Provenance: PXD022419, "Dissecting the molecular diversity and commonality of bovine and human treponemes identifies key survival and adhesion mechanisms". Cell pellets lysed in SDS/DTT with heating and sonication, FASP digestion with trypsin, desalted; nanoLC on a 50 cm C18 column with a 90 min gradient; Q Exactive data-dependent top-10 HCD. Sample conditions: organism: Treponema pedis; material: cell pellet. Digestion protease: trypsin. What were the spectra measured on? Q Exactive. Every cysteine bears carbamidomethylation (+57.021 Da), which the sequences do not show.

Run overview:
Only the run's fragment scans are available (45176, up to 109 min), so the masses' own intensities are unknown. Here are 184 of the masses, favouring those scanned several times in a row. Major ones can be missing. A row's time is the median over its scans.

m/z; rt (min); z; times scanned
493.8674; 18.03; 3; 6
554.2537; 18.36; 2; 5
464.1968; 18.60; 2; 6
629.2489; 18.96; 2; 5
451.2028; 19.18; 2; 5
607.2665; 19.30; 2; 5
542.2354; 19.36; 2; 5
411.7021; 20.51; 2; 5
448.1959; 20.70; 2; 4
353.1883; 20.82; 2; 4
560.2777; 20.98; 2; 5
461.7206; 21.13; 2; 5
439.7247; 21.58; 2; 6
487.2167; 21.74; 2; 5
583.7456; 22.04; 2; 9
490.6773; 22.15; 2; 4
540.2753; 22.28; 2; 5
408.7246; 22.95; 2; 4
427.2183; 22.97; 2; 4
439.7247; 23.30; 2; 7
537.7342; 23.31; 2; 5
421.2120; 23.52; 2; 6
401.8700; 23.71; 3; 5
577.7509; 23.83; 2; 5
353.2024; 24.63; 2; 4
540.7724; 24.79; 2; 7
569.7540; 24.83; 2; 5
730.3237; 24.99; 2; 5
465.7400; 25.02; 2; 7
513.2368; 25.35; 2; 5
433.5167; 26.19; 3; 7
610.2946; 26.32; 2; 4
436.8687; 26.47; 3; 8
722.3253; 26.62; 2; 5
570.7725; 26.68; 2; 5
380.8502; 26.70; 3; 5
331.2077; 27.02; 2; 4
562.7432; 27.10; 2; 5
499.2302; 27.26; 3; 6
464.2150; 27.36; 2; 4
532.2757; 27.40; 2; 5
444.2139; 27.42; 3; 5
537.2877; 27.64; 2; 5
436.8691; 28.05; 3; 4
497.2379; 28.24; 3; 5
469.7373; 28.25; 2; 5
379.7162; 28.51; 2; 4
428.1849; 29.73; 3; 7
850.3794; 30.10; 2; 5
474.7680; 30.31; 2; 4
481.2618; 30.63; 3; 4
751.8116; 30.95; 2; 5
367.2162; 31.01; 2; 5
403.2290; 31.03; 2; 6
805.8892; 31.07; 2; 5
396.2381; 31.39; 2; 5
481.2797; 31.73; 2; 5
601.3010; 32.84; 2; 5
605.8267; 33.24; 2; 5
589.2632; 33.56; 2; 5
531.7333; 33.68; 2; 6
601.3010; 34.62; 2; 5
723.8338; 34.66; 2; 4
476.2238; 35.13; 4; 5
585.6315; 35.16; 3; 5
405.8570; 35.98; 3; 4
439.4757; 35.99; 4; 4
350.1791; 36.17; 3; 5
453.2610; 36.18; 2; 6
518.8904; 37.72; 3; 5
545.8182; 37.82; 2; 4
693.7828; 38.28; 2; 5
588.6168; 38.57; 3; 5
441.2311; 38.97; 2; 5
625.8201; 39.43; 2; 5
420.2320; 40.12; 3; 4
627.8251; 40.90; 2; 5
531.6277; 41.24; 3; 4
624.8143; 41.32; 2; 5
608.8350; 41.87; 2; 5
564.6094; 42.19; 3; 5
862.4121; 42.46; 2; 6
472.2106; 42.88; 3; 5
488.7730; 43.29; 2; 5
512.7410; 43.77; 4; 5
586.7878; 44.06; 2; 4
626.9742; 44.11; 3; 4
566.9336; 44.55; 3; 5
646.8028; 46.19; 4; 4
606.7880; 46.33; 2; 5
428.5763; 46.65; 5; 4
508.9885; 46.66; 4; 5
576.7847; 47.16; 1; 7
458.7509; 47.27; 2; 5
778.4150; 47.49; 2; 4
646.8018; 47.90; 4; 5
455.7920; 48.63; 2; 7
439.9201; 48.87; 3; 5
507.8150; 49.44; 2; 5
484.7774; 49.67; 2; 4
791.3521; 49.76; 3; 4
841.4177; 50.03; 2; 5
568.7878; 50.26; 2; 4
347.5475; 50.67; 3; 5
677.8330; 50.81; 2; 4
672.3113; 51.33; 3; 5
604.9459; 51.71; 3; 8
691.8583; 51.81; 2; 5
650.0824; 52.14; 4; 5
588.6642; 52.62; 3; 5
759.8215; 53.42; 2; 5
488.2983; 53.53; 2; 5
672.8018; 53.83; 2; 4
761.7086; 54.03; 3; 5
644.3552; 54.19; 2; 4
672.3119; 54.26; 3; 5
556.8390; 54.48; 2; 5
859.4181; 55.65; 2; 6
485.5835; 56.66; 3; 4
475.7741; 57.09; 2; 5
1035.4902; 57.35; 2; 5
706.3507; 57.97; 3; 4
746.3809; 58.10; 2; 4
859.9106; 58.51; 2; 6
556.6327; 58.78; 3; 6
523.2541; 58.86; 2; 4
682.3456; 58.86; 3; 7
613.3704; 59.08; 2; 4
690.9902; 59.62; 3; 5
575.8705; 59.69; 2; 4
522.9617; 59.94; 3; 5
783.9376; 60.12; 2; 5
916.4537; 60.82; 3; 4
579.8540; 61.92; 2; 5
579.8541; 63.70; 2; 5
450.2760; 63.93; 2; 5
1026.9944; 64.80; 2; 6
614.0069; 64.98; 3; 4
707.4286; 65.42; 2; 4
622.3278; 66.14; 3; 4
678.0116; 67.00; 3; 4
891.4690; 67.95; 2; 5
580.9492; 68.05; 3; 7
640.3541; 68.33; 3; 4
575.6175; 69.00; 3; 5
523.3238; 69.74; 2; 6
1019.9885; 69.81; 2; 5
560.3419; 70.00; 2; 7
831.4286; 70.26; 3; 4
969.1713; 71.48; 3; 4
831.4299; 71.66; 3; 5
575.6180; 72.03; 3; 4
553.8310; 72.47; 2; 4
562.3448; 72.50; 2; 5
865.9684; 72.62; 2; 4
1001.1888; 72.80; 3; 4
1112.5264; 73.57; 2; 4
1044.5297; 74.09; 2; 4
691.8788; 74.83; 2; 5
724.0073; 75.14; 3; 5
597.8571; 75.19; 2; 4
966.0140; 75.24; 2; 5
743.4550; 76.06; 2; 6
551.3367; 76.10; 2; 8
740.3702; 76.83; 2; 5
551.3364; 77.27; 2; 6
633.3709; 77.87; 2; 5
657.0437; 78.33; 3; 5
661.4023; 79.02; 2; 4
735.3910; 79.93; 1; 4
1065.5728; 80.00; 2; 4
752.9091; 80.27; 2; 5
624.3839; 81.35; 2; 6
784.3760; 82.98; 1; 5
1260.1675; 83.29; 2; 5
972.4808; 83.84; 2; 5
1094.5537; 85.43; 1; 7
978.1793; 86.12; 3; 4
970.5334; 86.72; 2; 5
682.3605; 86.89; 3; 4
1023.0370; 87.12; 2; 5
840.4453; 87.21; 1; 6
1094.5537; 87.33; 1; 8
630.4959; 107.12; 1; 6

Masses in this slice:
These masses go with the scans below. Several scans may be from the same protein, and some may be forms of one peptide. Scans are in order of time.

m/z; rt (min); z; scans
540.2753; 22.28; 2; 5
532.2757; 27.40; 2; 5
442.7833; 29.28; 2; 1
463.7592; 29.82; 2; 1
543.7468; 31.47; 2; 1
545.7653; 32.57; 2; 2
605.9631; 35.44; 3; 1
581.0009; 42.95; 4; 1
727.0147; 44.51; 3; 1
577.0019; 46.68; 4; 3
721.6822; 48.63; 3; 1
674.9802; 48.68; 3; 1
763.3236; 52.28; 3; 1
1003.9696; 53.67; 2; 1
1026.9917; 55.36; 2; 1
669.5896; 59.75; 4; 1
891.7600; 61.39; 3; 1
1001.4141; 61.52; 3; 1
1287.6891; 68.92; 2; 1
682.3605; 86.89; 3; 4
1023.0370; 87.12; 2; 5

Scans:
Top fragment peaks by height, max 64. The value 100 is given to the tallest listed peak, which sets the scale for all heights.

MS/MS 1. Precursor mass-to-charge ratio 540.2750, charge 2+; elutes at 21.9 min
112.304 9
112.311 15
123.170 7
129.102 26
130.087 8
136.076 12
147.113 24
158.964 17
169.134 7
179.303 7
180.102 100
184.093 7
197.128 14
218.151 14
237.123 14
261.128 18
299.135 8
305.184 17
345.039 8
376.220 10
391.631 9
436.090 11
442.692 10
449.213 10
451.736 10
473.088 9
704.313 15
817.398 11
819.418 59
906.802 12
Proposed peptide: IM(ox)GVEASASAK
Est. probability: 99%
Peak labels: 129.102: y1-H2O+; 130.087: y1-NH3+; 147.113: y1+; 197.128: b2-CH4SO+; 218.151: y2+; 261.128: b2+; 305.184: y3+; 376.220: y4+; 819.418: y9+

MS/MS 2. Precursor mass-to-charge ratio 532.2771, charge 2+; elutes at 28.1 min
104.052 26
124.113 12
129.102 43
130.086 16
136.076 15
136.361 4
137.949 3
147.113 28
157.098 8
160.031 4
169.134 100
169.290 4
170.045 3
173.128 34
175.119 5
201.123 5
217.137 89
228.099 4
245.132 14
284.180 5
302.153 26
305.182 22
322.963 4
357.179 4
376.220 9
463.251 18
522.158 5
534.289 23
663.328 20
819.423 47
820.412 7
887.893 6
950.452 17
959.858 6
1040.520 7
Relative to scan 1, the neutral mass is about 16.00 Da lighter. The peaks in common include that scan's y1+, y3+, y4+ and y9+. Shifted by that mass: that scan's b2+ to 245.132.
Proposed peptide: IMGVEASASAK
Est. probability: 99%
Peak labels: 104.052: Imm-M; 129.102: y1-H2O+; 130.086: y1-NH3+; 147.113: y1+; 157.098: internal GV; 201.123: y2-NH3+; 217.137: a2+; 245.132: b2+; 302.153: b3+; 305.182: y3+; 357.179: internal GVEA; 376.220: y4+; 463.251: y5+; 534.289: y6+; 663.328: y7+; 819.423: y9+; 950.452: y10+

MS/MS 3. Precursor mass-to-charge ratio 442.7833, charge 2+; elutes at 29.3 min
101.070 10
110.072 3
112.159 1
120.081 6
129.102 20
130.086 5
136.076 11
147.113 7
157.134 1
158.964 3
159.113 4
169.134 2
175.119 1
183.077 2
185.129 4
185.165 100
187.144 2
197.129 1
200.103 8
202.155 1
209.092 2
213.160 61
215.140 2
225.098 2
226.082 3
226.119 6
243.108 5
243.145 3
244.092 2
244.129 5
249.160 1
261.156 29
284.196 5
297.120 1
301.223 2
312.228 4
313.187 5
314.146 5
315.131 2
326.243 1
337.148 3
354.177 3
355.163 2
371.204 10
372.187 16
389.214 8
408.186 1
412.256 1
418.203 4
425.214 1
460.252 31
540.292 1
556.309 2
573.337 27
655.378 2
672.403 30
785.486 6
Proposed peptide: VLVLAQNK
Est. probability: 99%
Peak labels: 101.070: Imm-Q; 129.102: y1-H2O+; 130.086: y1-NH3+; 147.113: y1+; 157.134: internal LA-CO; 185.129: internal LA; 185.165: a2+; 200.103: internal AQ; 213.160: b2+; 243.108: internal QN; 243.145: y2-H2O+; 244.129: y2-NH3+; 261.156: y2+; 284.196: internal VLA; 312.228: b3+; 313.187: internal LAQ; 314.146: internal AQN; 326.243: internal LVL; 371.204: y3-H2O+; 372.187: y3-NH3+; 389.214: y3+; 412.256: internal VLAQ; 460.252: y4+; 556.309: y5-NH3+; 573.337: y5+; 655.378: y6-NH3+; 672.403: y6+; 785.486: y7+

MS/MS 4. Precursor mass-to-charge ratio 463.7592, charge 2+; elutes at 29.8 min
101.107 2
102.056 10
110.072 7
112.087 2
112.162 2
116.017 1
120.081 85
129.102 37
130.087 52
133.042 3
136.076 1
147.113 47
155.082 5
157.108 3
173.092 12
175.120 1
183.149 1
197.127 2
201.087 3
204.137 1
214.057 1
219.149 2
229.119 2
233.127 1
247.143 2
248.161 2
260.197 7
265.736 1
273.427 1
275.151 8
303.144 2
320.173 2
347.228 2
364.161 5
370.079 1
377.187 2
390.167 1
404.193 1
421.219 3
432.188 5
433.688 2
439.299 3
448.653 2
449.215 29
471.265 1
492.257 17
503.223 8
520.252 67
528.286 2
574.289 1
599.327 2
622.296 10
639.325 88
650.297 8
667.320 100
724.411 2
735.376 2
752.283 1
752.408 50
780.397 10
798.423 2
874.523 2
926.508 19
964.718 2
Proposed peptide: RYEAFIK
Est. probability: 99%
Peak labels: 101.107: Imm-K; 102.056: Imm-E; 112.087: Imm-R-NH3; 120.081: Imm-F; 129.102: y1-H2O+; 130.087: y1-NH3+; 136.076: Imm-Y; 147.113: y1+; 173.092: internal EA-CO; 201.087: internal EA; 260.197: y2+; 303.144: b2-NH3+; 320.173: b2+; 421.219: a3+; 432.188: b3-NH3+; 449.215: b3+; 492.257: a4+; 503.223: b4-NH3+; 520.252: b4+; 639.325: a5+; 650.297: b5-NH3+; 667.320: b5+; 752.408: a6+; 780.397: b6+; 926.508: precursor+

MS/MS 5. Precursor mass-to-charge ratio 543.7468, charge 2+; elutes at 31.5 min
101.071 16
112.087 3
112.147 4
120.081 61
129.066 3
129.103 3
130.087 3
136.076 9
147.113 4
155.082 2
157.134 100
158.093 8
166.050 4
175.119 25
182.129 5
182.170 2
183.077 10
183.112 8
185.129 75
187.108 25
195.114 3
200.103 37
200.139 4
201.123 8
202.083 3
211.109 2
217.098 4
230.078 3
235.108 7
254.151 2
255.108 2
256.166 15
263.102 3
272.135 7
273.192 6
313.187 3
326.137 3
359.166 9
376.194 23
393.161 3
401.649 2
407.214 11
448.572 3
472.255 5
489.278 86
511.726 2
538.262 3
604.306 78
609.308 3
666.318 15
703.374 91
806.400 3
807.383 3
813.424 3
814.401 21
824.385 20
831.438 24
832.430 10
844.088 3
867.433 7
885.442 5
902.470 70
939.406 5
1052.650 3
Proposed peptide: FDGTGAEFSR
Est. probability: 99%
Peak labels: 112.087: Imm-R-NH3; 120.081: Imm-F; 158.093: y1-NH3+; 175.119: y1+; 235.108: a2+; 263.102: b2+; 538.262: y4+; 609.308: y5+; 666.318: y6+; 824.385: y8+; 939.406: y9+
Probable co-eluting peptide: ALAQVDISNR, 2+, precursor 543.80. Ions: 185.129: b2+; 256.166: b3+; 376.194: y3+; 489.278: y4+; 604.306: y5+; 703.374: y6+; 902.470: y8+

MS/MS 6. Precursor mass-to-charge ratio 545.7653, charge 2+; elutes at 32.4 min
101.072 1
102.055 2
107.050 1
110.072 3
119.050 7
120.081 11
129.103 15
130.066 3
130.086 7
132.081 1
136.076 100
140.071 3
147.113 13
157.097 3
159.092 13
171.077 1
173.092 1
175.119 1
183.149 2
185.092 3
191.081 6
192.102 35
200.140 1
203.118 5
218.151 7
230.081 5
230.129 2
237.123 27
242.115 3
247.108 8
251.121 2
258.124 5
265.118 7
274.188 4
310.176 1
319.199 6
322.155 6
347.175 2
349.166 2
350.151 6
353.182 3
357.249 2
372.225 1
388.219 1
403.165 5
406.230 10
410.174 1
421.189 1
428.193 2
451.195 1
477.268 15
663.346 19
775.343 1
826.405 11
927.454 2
Proposed peptide: YTYWASTAK
Est. probability: 99%
Peak labels: 129.103: y1-H2O+; 130.086: y1-NH3+; 136.076: Imm-Y; 147.113: y1+; 159.092: Imm-W; 173.092: internal TA; 200.140: y2-H2O+; 218.151: y2+; 230.129: y5-H2O++; 237.123: a2+; 247.108: b2-H2O+; 258.124: internal WA; 265.118: b2+; 319.199: y3+; 322.155: internal YW-CO; 350.151: internal YW; 388.219: y4-H2O+; 406.230: y4+; 410.174: b3-H2O+; 421.189: internal YWA; 451.195: internal TYW; 477.268: y5+; 663.346: y6+; 826.405: y7+; 927.454: y8+

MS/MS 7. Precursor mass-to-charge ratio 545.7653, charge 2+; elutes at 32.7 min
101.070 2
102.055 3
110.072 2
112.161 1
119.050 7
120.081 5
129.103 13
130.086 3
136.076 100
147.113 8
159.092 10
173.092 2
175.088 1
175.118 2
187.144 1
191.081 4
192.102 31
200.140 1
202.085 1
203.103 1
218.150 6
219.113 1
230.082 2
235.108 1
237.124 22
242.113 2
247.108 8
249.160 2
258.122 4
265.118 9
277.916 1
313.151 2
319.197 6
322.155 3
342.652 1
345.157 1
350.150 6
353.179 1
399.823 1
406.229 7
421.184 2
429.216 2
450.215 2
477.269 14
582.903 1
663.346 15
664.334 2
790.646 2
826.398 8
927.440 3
The same precursor as scan 6 and at about the same time. Recurring here: that scan's b2+, y1+, y2+, y3+, y4+, y5+ and y6+.
Proposed peptide: YTYWASTAK
Est. probability: 99%
Peak labels: 129.103: y1-H2O+; 130.086: y1-NH3+; 136.076: Imm-Y; 147.113: y1+; 159.092: Imm-W; 173.092: internal TA; 200.140: y2-H2O+; 218.150: y2+; 237.124: a2+; 247.108: b2-H2O+; 258.122: internal WA; 265.118: b2+; 319.197: y3+; 322.155: internal YW-CO; 345.157: internal WAS; 350.150: internal YW; 406.229: y4+; 421.184: internal YWA; 477.269: y5+; 663.346: y6+

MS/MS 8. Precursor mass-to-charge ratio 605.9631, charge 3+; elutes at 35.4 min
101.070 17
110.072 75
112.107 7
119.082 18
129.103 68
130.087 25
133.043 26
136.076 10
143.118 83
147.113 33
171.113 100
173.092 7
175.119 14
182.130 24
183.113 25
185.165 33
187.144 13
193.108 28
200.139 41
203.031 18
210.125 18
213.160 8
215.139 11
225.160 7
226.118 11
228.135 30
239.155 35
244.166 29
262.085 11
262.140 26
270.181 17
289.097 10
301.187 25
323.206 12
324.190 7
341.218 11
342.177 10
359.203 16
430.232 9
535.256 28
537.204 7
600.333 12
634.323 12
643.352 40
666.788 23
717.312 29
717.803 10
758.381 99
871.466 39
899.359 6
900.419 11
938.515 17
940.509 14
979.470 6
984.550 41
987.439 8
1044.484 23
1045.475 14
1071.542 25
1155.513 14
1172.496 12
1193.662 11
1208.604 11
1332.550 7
Proposed peptide: VAVLTCQGSHEVCLDK
Est. probability: 99%
Peak labels: 101.070: Imm-Q; 110.072: Imm-H; 129.103: y1-H2O+; 130.087: y1-NH3+; 133.043: Imm-C(cam); 143.118: a2+; 147.113: y1+; 171.113: b2+; 262.140: y2+; 270.181: b3+; 535.256: y4+; 634.323: y5+; 666.788: y11++; 717.312: y12++; 900.419: y7+; 1044.484: y9+; 1155.513: y10-NH3+

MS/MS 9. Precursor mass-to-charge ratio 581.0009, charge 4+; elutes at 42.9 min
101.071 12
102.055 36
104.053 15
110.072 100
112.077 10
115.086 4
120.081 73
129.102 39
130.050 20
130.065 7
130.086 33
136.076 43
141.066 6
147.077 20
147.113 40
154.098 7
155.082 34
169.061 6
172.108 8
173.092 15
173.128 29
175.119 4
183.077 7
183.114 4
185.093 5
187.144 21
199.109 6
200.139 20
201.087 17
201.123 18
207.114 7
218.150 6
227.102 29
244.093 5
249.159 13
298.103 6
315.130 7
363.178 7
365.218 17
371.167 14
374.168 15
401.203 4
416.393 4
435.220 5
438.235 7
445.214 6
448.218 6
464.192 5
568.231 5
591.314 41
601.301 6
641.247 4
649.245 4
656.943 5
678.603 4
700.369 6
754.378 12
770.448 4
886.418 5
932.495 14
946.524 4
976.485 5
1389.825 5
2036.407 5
Proposed peptide: QAAEGENHEWMHM(ox)YPEFAK
Est. probability: 50%
Other candidates: QAAEGENHEWM(ox)HMYPEFAK (35%)
The peaks do not settle the modification site.
Peak labels, assuming the first: 101.071: a1+; 102.055: Imm-E; 104.053: Imm-M; 110.072: Imm-H; 120.081: Imm-F; 129.102: y1-H2O+; 130.086: y1-NH3+; 136.076: Imm-Y; 147.113: y1+; 172.108: a2+; 173.092: internal AE-CO; 183.077: b2-NH3+; 183.114: y3++; 199.109: internal PE-CO; 200.139: y2-H2O+; 201.087: internal AE; 201.123: y2-NH3+; 218.150: y2+; 227.102: internal PE; 244.093: internal EN; 365.218: y3+; 374.168: internal PEF; 568.231: b6-H2O+; 591.314: y5+; 754.378: y6+

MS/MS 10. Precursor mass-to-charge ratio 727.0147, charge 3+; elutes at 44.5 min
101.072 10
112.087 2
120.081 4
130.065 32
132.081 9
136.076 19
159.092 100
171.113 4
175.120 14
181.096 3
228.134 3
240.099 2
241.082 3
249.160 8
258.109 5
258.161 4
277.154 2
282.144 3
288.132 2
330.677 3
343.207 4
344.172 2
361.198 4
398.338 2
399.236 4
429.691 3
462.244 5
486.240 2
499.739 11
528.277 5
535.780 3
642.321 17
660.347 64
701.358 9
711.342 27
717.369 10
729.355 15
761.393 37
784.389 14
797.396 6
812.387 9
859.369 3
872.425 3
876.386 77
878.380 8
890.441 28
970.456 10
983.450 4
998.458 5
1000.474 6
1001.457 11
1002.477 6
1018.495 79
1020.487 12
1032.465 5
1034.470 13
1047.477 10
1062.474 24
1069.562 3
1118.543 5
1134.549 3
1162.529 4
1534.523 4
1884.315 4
Proposed peptide: RLEENSM(ox)WVQETPTTWR
Est. probability: 99%
Peak labels: 101.072: Imm-Q; 112.087: Imm-R-NH3; 159.092: Imm-W; 175.120: y1+; 228.134: internal VQ; 240.099: internal QE-H2O; 258.109: internal QE; 288.132: internal TW; 330.677: y5++; 344.172: y2-NH3+; 361.198: y2+; 399.236: b3+; 429.691: b7-H2O++; 462.244: y3+; 528.277: b4+; 642.321: b5+; 660.347: y5+; 701.358: a6+; 711.342: b6-H2O+; 729.355: b6+; 761.393: y6+; 812.387: b7-CH4SO+; 859.369: b7-NH3+; 872.425: y7-H2O+; 876.386: b7+; 890.441: y7+; 1000.474: y8-H2O+; 1001.457: y8-NH3+; 1018.495: y8+; 1034.470: a8+; 1062.474: b8+

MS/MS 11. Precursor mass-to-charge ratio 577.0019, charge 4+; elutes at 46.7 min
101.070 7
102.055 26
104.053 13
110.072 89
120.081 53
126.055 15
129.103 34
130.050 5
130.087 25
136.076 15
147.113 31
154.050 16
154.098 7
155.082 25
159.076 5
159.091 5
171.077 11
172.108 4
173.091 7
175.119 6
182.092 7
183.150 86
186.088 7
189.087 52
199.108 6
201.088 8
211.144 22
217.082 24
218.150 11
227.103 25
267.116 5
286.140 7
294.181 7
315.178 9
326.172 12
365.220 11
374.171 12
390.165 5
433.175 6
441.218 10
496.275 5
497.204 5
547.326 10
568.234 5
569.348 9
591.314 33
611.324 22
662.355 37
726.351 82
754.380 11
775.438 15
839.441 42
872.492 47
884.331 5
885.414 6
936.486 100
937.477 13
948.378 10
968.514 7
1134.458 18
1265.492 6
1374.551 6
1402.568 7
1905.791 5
Proposed peptide: QAAEGENHEWMHMYPEFAK
Est. probability: 90%
Peak labels: 101.070: a1+; 102.055: Imm-E; 104.053: Imm-M; 110.072: Imm-H; 120.081: Imm-F; 129.103: y1-H2O+; 130.087: y1-NH3+; 136.076: Imm-Y; 147.113: y1+; 159.091: Imm-W; 172.108: a2+; 182.092: b2-H2O+; 218.150: y2+; 365.220: y3+; 374.171: internal PEF; 390.165: internal YPE; 568.234: b6-H2O+; 591.314: y5+; 754.380: y6+; 885.414: y7+; 948.378: b9-H2O+; 1134.458: b10-H2O+; 1265.492: b11-H2O+; 1402.568: b12-H2O+; 1905.791: y15+
Probable co-eluting peptide: SEPIDGLM(ox)FK, 2+, precursor 576.79. Ions: 217.082: b2+; 294.181: y2+; 441.218: y3+; 611.324: y5+; 726.351: y6+; 936.486: y8+

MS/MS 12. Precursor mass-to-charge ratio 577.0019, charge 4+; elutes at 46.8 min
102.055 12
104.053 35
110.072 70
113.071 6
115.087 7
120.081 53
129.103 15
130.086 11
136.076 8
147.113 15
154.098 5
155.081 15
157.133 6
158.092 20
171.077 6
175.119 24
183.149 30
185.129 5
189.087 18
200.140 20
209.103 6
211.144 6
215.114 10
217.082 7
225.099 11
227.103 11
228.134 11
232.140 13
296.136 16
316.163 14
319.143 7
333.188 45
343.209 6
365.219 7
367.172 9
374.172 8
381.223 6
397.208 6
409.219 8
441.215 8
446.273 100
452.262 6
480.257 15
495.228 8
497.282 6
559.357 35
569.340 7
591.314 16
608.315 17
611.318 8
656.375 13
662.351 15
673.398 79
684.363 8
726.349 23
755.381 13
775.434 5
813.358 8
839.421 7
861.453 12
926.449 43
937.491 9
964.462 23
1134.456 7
The same precursor as scan 11 and at about the same time. Shared peaks include scan 11's y1+, y3+ and y5+.
Proposed peptide: QAAEGENHEWMHMYPEFAK
Est. probability: 60%
Peak labels: 102.055: Imm-E; 104.053: Imm-M; 110.072: Imm-H; 120.081: Imm-F; 129.103: y1-H2O+; 130.086: y1-NH3+; 136.076: Imm-Y; 147.113: y1+; 200.140: y2-H2O+; 365.219: y3+; 374.172: internal PEF; 591.314: y5+; 1134.456: b10-H2O+
Probable co-eluting peptide: IASHAQFNGMNLLTGR, 3+, precursor 577.30. Ions: 175.119: y1+; 185.129: b2+; 232.140: y2+; 333.188: y3+; 409.219: b4+; 446.273: y4+; 480.257: b5+; 559.357: y5+; 608.315: b6+; 673.398: y6+; 755.381: b7+; 926.449: b9+

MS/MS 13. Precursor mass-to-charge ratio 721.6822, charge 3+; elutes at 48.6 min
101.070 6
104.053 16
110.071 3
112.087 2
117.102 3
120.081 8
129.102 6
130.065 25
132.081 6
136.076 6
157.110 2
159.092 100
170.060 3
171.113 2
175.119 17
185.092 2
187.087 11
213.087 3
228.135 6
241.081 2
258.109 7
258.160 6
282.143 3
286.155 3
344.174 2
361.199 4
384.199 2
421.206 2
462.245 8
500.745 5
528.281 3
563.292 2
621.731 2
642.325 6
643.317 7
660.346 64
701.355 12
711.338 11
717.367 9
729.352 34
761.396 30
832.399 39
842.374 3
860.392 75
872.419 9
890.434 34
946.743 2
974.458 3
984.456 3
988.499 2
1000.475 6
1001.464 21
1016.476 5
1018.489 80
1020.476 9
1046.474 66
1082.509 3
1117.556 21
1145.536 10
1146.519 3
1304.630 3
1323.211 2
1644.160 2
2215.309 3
Relative to scan 10, the neutral mass is about 16.00 Da lighter. Recurring here: that scan's b6+, y1+, y2+, y3+, y5+, y6+, y7+ and y8+. Moved by the same mass: that scan's b7+ to 860.392, b8+ to 1046.474.
Proposed peptide: RLEENSMWVQETPTTWR
Est. probability: 99%
Peak labels: 101.070: Imm-Q; 104.053: Imm-M; 112.087: Imm-R-NH3; 157.110: y1-H2O+; 159.092: Imm-W; 175.119: y1+; 228.135: internal VQ; 258.109: internal QE; 258.160: internal WV-CO; 286.155: internal WV; 344.174: y2-NH3+; 361.199: y2+; 462.245: y3+; 500.745: y8-H2O++; 528.281: b4+; 563.292: y4+; 642.325: b5+; 643.317: y5-NH3+; 660.346: y5+; 701.355: a6+; 711.338: b6-H2O+; 729.352: b6+; 761.396: y6+; 832.399: a7+; 842.374: b7-H2O+; 860.392: b7+; 872.419: y7-H2O+; 890.434: y7+; 1000.475: y8-H2O+; 1001.464: y8-NH3+; 1018.489: y8+; 1046.474: b8+; 1117.556: y9+; 1145.536: b9+

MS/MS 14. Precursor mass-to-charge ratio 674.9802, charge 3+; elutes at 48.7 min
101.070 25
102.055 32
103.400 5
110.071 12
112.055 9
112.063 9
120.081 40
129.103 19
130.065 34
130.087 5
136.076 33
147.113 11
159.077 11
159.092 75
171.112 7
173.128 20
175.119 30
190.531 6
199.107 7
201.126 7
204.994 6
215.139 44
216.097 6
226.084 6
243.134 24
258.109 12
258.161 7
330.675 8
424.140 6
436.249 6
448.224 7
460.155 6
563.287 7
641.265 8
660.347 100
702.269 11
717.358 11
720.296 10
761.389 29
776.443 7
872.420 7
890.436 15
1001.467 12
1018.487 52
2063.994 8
Relative to scan 10, the neutral mass is about 156.10 Da lighter. Shared peaks include scan 10's y1+, y5+, y5++, y6+, y7+ and y8+. Shifted by that mass: scan 10's b3+ to 243.134 (b2+ here), b7+ to 720.296 (b6+ here).
Proposed peptide: LEENSM(ox)WVQETPTTWR
Est. probability: 99%
Peak labels: 101.070: Imm-Q; 102.055: Imm-E; 159.092: Imm-W; 171.112: internal TP-CO; 175.119: y1+; 199.107: internal TP; 215.139: a2+; 243.134: b2+; 258.109: internal QE; 330.675: y5++; 563.287: y4+; 660.347: y5+; 702.269: b6-H2O+; 720.296: b6+; 761.389: y6+; 872.420: y7-H2O+; 890.436: y7+; 1001.467: y8-NH3+; 1018.487: y8+

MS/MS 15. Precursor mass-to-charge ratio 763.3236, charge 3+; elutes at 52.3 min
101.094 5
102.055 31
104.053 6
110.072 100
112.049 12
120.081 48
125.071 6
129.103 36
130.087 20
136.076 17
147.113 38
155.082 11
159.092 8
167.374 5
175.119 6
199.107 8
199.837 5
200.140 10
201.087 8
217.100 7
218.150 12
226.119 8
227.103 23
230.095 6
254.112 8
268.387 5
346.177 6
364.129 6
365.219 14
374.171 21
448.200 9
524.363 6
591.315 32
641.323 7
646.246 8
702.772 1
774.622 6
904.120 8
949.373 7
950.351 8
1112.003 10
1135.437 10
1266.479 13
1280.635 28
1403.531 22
Relative to scan 11, this peptide measures about 17.03 Da lighter. The peaks in common include scan 11's y1+, y2+, y3+ and y5+.
Proposed peptide: (pyro)-QAAEGENHEWMHMYPEFAK
Est. probability: 99%
Peak labels: 102.055: Imm-E; 104.053: Imm-M; 110.072: Imm-H; 120.081: Imm-F; 129.103: y1-H2O+; 130.087: y1-NH3+; 136.076: Imm-Y; 147.113: y1+; 155.082: a2+; 159.092: Imm-W; 199.107: internal PE-CO; 200.140: y2-H2O+; 201.087: internal AE; 218.150: y2+; 226.119: a3+; 227.103: internal PE; 254.112: b3+; 365.219: y3+; 374.171: internal PEF; 591.315: y5+; 949.373: b9+; 1135.437: b10+; 1266.479: b11+; 1403.531: b12+

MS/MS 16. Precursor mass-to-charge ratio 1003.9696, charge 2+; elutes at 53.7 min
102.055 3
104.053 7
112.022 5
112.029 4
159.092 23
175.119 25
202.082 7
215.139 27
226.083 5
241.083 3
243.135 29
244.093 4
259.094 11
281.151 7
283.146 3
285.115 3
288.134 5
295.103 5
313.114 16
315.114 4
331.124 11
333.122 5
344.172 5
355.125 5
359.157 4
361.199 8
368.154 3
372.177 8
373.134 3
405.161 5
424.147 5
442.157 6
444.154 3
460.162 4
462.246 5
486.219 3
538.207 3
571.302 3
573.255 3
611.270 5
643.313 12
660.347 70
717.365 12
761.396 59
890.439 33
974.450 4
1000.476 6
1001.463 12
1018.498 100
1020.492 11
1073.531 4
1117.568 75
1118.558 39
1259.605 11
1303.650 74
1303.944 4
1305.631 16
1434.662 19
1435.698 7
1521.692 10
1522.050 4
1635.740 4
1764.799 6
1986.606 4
Compared with scan 14, this peptide measures about 15.99 Da lighter. The peaks in common include scan 14's b2+, y1+, y5+, y6+, y7+ and y8+.
Proposed peptide: LEENSMWVQETPTTWR
Est. probability: 99%
Peak labels: 102.055: Imm-E; 104.053: Imm-M; 159.092: Imm-W; 175.119: y1+; 202.082: internal NS; 215.139: a2+; 226.083: internal EN-H2O; 241.083: internal EE-H2O; 243.135: b2+; 244.093: internal EN; 259.094: internal EE; 288.134: internal TW; 313.114: internal ENS-H2O; 315.114: internal NSM-H2O; 331.124: internal ENS; 333.122: internal NSM; 344.172: y2-NH3+; 355.125: internal EEN-H2O; 359.157: internal QET; 361.199: y2+; 372.177: b3+; 373.134: internal EEN; 405.161: internal SMW; 462.246: y3+; 486.219: b4+; 573.255: b5+; 643.313: y5-NH3+; 660.347: y5+; 761.396: y6+; 890.439: y7+; 1000.476: y8-H2O+; 1001.463: y8-NH3+; 1018.498: y8+; 1117.568: y9+; 1303.650: y10+; 1635.740: y13+; 1764.799: y14+

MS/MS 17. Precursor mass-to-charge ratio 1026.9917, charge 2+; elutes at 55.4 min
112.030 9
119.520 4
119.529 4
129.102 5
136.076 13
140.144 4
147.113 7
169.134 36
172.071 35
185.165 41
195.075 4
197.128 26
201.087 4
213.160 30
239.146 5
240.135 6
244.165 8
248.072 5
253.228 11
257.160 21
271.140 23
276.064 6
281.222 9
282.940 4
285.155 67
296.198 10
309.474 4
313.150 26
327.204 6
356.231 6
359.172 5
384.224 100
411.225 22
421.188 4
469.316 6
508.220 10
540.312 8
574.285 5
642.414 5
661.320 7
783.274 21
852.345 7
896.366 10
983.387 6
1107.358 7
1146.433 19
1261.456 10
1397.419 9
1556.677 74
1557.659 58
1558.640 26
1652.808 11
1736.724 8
Proposed peptide: VINGIPVVDYSLCDSCNK
Est. probability: 99%
Peak labels: 129.102: y1-H2O+; 136.076: Imm-Y; 147.113: y1+; 185.165: a2+; 213.160: b2+; 285.155: internal ING; 296.198: internal PVV; 327.204: b3+; 356.231: a4+; 384.224: b4+; 411.225: internal PVVD; 421.188: y3+; 508.220: y4+; 574.285: internal PVVDY; 661.320: internal PVVDYS; 783.274: y6+; 896.366: y7+; 983.387: y8+; 1556.677: y13+

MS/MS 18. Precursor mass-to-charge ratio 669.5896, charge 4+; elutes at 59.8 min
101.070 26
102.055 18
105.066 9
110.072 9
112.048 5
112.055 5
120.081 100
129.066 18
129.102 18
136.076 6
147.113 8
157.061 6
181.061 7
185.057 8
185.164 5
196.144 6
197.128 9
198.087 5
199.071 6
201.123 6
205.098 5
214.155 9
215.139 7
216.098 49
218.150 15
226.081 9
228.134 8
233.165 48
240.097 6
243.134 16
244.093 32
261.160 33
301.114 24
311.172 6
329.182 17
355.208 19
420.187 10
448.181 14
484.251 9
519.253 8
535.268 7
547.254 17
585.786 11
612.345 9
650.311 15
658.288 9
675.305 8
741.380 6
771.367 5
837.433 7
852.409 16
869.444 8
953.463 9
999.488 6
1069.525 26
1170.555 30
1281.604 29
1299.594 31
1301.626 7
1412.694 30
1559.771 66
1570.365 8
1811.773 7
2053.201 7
Proposed peptide: NEGFVQISQIFIETAEQEKEHAK
Est. probability: 99%
Peak labels: 101.070: Imm-Q; 102.055: Imm-E; 110.072: Imm-H; 120.081: Imm-F; 129.102: y1-H2O+; 147.113: y1+; 201.123: y2-NH3+; 205.098: internal GF; 215.139: internal IE-CO; 216.098: a2+; 218.150: y2+; 226.081: b2-H2O+; 228.134: internal VQ; 233.165: internal IF-CO; 243.134: internal IE; 244.093: b2+; 261.160: internal IF; 301.114: b3+; 311.172: internal QIS-H2O; 329.182: internal QIS; 355.208: y3+; 420.187: a4+; 448.181: b4+; 484.251: y4+; 519.253: a5+; 535.268: y9++; 547.254: b5+; 585.786: y10++; 612.345: y5+; 650.311: y11++; 658.288: b6-NH3+; 675.305: b6+; 741.380: y6+; 771.367: b7-NH3+; 852.409: y7-NH3+; 869.444: y7+; 1069.525: y9+; 1170.555: y10+; 1281.604: y11-H2O+; 1299.594: y11+; 1412.694: y12+; 1559.771: y13+

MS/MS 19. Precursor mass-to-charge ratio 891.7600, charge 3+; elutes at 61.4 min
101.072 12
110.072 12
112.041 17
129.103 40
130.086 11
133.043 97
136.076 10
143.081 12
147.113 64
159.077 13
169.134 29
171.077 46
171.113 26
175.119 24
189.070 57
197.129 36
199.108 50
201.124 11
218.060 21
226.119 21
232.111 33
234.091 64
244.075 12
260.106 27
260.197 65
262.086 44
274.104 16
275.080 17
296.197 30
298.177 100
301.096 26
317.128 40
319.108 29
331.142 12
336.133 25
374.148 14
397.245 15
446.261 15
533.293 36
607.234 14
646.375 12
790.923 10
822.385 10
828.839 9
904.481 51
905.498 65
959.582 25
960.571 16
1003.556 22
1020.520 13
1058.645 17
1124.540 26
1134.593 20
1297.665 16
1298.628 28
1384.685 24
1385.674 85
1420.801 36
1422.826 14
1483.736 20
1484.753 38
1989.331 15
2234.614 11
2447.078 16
Proposed peptide: CTGCGVCVAQCPQHVLSLISADLK
Est. probability: 90%
Peak labels: 101.072: Imm-Q; 110.072: Imm-H; 129.103: y1-H2O+; 130.086: y1-NH3+; 133.043: a1+; 147.113: y1+; 234.091: a2+; 244.075: b2-H2O+; 260.197: y2+; 262.086: b2+; 274.104: internal SAD; 275.080: internal GCG; 301.096: b3-H2O+; 317.128: internal CGV; 319.108: b3+; 331.142: internal CVA; 374.148: internal GCGV; 446.261: y4+; 533.293: y5+; 646.375: y6+; 790.923: y14++; 959.582: y9+; 1058.645: y10+; 1420.801: y13+
Probable co-eluting peptide: TPVVSYMVPIYNIER, 2+, precursor 890.97. Ions: 175.119: y1+; 199.108: b2+; 298.177: b3+; 397.245: b4+; 1003.556: y8+; 1134.593: y9+; 1297.665: y10+; 1384.685: y11+

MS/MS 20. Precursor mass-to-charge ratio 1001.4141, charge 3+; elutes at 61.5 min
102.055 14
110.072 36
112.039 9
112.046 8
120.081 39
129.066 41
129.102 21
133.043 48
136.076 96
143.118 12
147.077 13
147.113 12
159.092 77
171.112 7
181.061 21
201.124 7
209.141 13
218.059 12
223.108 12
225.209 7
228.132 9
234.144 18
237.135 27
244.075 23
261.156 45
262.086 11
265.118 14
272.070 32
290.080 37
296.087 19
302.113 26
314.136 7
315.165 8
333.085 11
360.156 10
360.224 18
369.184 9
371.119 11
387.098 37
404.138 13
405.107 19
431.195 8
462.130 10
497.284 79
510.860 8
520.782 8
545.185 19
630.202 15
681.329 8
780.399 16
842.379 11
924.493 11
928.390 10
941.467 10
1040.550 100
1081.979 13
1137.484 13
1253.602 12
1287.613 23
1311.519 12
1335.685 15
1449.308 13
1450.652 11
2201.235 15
Proposed peptide: ECDWGCIGLGDCEYSCPFDAIHVNK
Est. probability: 90%
Peak labels: 102.055: a1+; 110.072: Imm-H; 120.081: Imm-F; 129.102: y1-H2O+; 133.043: Imm-C(cam); 136.076: Imm-Y; 143.118: internal IG-CO; 147.113: y1+; 159.092: Imm-W; 171.112: internal IG; 209.141: internal HV-CO; 218.059: internal GC; 237.135: internal HV; 261.156: y2+; 262.086: a2+; 272.070: b2-H2O+; 290.080: b2+; 302.113: internal DW; 333.085: internal GDC; 360.156: internal PFD; 360.224: y3+; 387.098: b3-H2O+; 404.138: internal WGC; 405.107: b3+; 431.195: internal PFDA; 462.130: internal GDCE; 497.284: y4+; 520.782: y9++; 630.202: b5-H2O+; 1040.550: y9+; 1287.613: y11+

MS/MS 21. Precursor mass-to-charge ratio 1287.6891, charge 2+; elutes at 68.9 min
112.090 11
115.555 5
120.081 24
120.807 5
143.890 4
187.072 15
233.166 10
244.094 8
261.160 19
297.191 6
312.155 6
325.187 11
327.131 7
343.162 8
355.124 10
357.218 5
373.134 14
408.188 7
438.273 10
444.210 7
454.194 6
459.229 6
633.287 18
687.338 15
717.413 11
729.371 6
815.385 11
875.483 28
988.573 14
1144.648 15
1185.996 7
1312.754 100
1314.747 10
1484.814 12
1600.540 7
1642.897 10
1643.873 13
Proposed peptide: FLEGGEVTVSATAPAGVIGTTLENLK
Est. probability: 90%
Peak labels: 120.081: Imm-F; 187.072: internal EG; 233.166: a2+; 244.094: internal EN; 261.160: b2+; 325.187: internal PAGV; 343.162: internal GGEV; 373.134: internal EGGE; 438.273: internal PAGVI; 633.287: b6+; 717.413: y6+; 815.385: b8-H2O+; 875.483: y8+; 988.573: y9+; 1144.648: y11+; 1312.754: y13+; 1642.897: y17+

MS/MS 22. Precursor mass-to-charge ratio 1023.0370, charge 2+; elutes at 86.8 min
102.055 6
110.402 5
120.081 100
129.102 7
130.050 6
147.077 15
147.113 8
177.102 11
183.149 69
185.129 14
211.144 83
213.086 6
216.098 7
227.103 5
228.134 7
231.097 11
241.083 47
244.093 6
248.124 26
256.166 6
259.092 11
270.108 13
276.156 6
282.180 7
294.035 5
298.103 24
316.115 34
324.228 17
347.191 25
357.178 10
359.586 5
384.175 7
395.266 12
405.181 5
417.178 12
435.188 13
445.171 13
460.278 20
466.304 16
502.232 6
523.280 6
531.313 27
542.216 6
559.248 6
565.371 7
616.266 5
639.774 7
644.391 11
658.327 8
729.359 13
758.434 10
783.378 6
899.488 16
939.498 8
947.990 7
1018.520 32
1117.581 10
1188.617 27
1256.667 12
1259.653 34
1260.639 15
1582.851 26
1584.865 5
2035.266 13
Proposed peptide: EEGFPLIAAVMENIAIAEK
Est. probability: 99%
Peak labels: 102.055: a1+; 120.081: Imm-F; 129.102: y1-H2O+; 147.113: y1+; 183.149: internal PL-CO; 185.129: internal IA; 211.144: internal PL; 216.098: internal EN-CO; 228.134: internal NI; 231.097: a2+; 241.083: b2-H2O+; 244.093: internal EN; 256.166: internal IAA; 259.092: b2+; 276.156: y2+; 298.103: b3-H2O+; 316.115: b3+; 324.228: internal PLI; 347.191: y3+; 357.178: internal ENI; 395.266: internal PLIA; 445.171: b4-H2O+; 460.278: y4+; 466.304: internal PLIAA; 531.313: y5+; 542.216: b5-H2O+; 565.371: internal PLIAAV; 644.391: y6+; 758.434: y7+; 1018.520: y9+; 1117.581: y10+; 1188.617: y11+; 1259.653: y12+

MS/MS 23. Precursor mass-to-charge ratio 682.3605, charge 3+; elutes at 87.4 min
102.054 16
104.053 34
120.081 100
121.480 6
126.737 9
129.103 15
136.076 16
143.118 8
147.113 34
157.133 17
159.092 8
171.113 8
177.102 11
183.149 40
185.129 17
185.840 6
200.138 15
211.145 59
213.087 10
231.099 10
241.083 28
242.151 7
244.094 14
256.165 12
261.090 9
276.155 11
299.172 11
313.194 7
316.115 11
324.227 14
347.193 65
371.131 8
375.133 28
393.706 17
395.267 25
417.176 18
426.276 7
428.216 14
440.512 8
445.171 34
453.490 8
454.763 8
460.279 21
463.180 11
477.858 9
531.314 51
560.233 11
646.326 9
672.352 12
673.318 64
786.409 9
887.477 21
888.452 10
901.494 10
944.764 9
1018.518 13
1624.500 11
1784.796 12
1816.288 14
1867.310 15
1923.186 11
The same neutral mass as scan 22, at another charge. The peaks in common include scan 22's b3+, y1+, y2+, y3+, y4+, y5+ and y9+.
Proposed peptide: EEGFPLIAAVMENIAIAEK
Est. probability: 99%
Peak labels: 102.054: a1+; 104.053: Imm-M; 120.081: Imm-F; 129.103: y1-H2O+; 143.118: internal AV-CO; 147.113: y1+; 157.133: internal IA-CO; 171.113: internal AV; 183.149: internal PL-CO; 185.129: internal IA; 211.145: internal PL; 231.099: a2+; 241.083: b2-H2O+; 242.151: internal AAV; 244.094: internal EN; 256.165: internal IAA; 261.090: internal ME; 276.155: y2+; 299.172: internal NIA; 316.115: b3+; 324.227: internal PLI; 347.193: y3+; 375.133: internal MEN; 395.267: internal PLIA; 428.216: internal ENIA; 445.171: b4-H2O+; 460.279: y4+; 463.180: b4+; 531.314: y5+; 560.233: b5+; 673.318: b6+; 786.409: b7+; 887.477: y8+; 1018.518: y9+

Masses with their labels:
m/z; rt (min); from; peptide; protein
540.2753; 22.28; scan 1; IM(ox)GVEASASAK; rnfB
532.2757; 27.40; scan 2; IMGVEASASAK; rnfB
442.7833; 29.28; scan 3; VLVLAQNK; rnfB
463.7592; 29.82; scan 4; RYEAFIK; Rubrerythrin (S6A051)
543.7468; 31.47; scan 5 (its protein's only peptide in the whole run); FDGTGAEFSR; FeoA (S5ZY12) (rests on one peptide)
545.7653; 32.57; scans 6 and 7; YTYWASTAK; Rubrerythrin (S6A051)
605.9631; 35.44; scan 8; VAVLTCQGSHEVCLDK; rnfB
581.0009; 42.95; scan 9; QAAEGENHEWMHM(ox)YPEFAK (site uncertain); Rubrerythrin (S6A051)
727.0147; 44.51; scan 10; RLEENSM(ox)WVQETPTTWR; Rubrerythrin (S6A051)
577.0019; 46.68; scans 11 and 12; QAAEGENHEWMHMYPEFAK; Rubrerythrin (S6A051)
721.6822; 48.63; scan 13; RLEENSMWVQETPTTWR; Rubrerythrin (S6A051)
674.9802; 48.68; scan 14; LEENSM(ox)WVQETPTTWR; Rubrerythrin (S6A051)
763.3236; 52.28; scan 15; (pyro)-QAAEGENHEWMHMYPEFAK; Rubrerythrin (S6A051)
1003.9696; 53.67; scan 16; LEENSMWVQETPTTWR; Rubrerythrin (S6A051)
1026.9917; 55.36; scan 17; VINGIPVVDYSLCDSCNK; rnfB
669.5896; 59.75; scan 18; NEGFVQISQIFIETAEQEKEHAK; Rubrerythrin (S6A051)
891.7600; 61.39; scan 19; CTGCGVCVAQCPQHVLSLISADLK; rnfB
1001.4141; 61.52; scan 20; ECDWGCIGLGDCEYSCPFDAIHVNK; rnfB
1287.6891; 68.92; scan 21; FLEGGEVTVSATAPAGVIGTTLENLK; Rubrerythrin (S6A051)
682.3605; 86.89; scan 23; EEGFPLIAAVMENIAIAEK; Rubrerythrin (S6A051)
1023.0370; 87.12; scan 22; EEGFPLIAAVMENIAIAEK; Rubrerythrin (S6A051)

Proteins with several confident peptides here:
- Scans 1, 2, 3, 8, 17, 19 and 20: 6 peptides of Ion-translocating oxidoreductase complex subunit B (rnfB, S5ZVM8, Treponema pedis). These scans cover residues 90-116, 137-161, 173-196, 237-254 and 263-270 of its 285 residues.
- Scans 4, 6, 7, 9, 10, 11, 13, 14, 15, 16, 18, 21, 22 and 23: 8 peptides of Rubrerythrin (TPE_1538, S6A051, Treponema pedis). These scans cover residues 27-58, 63-107, 111-129 and 134-157 of its 191 residues. Scan 12 may belong here too.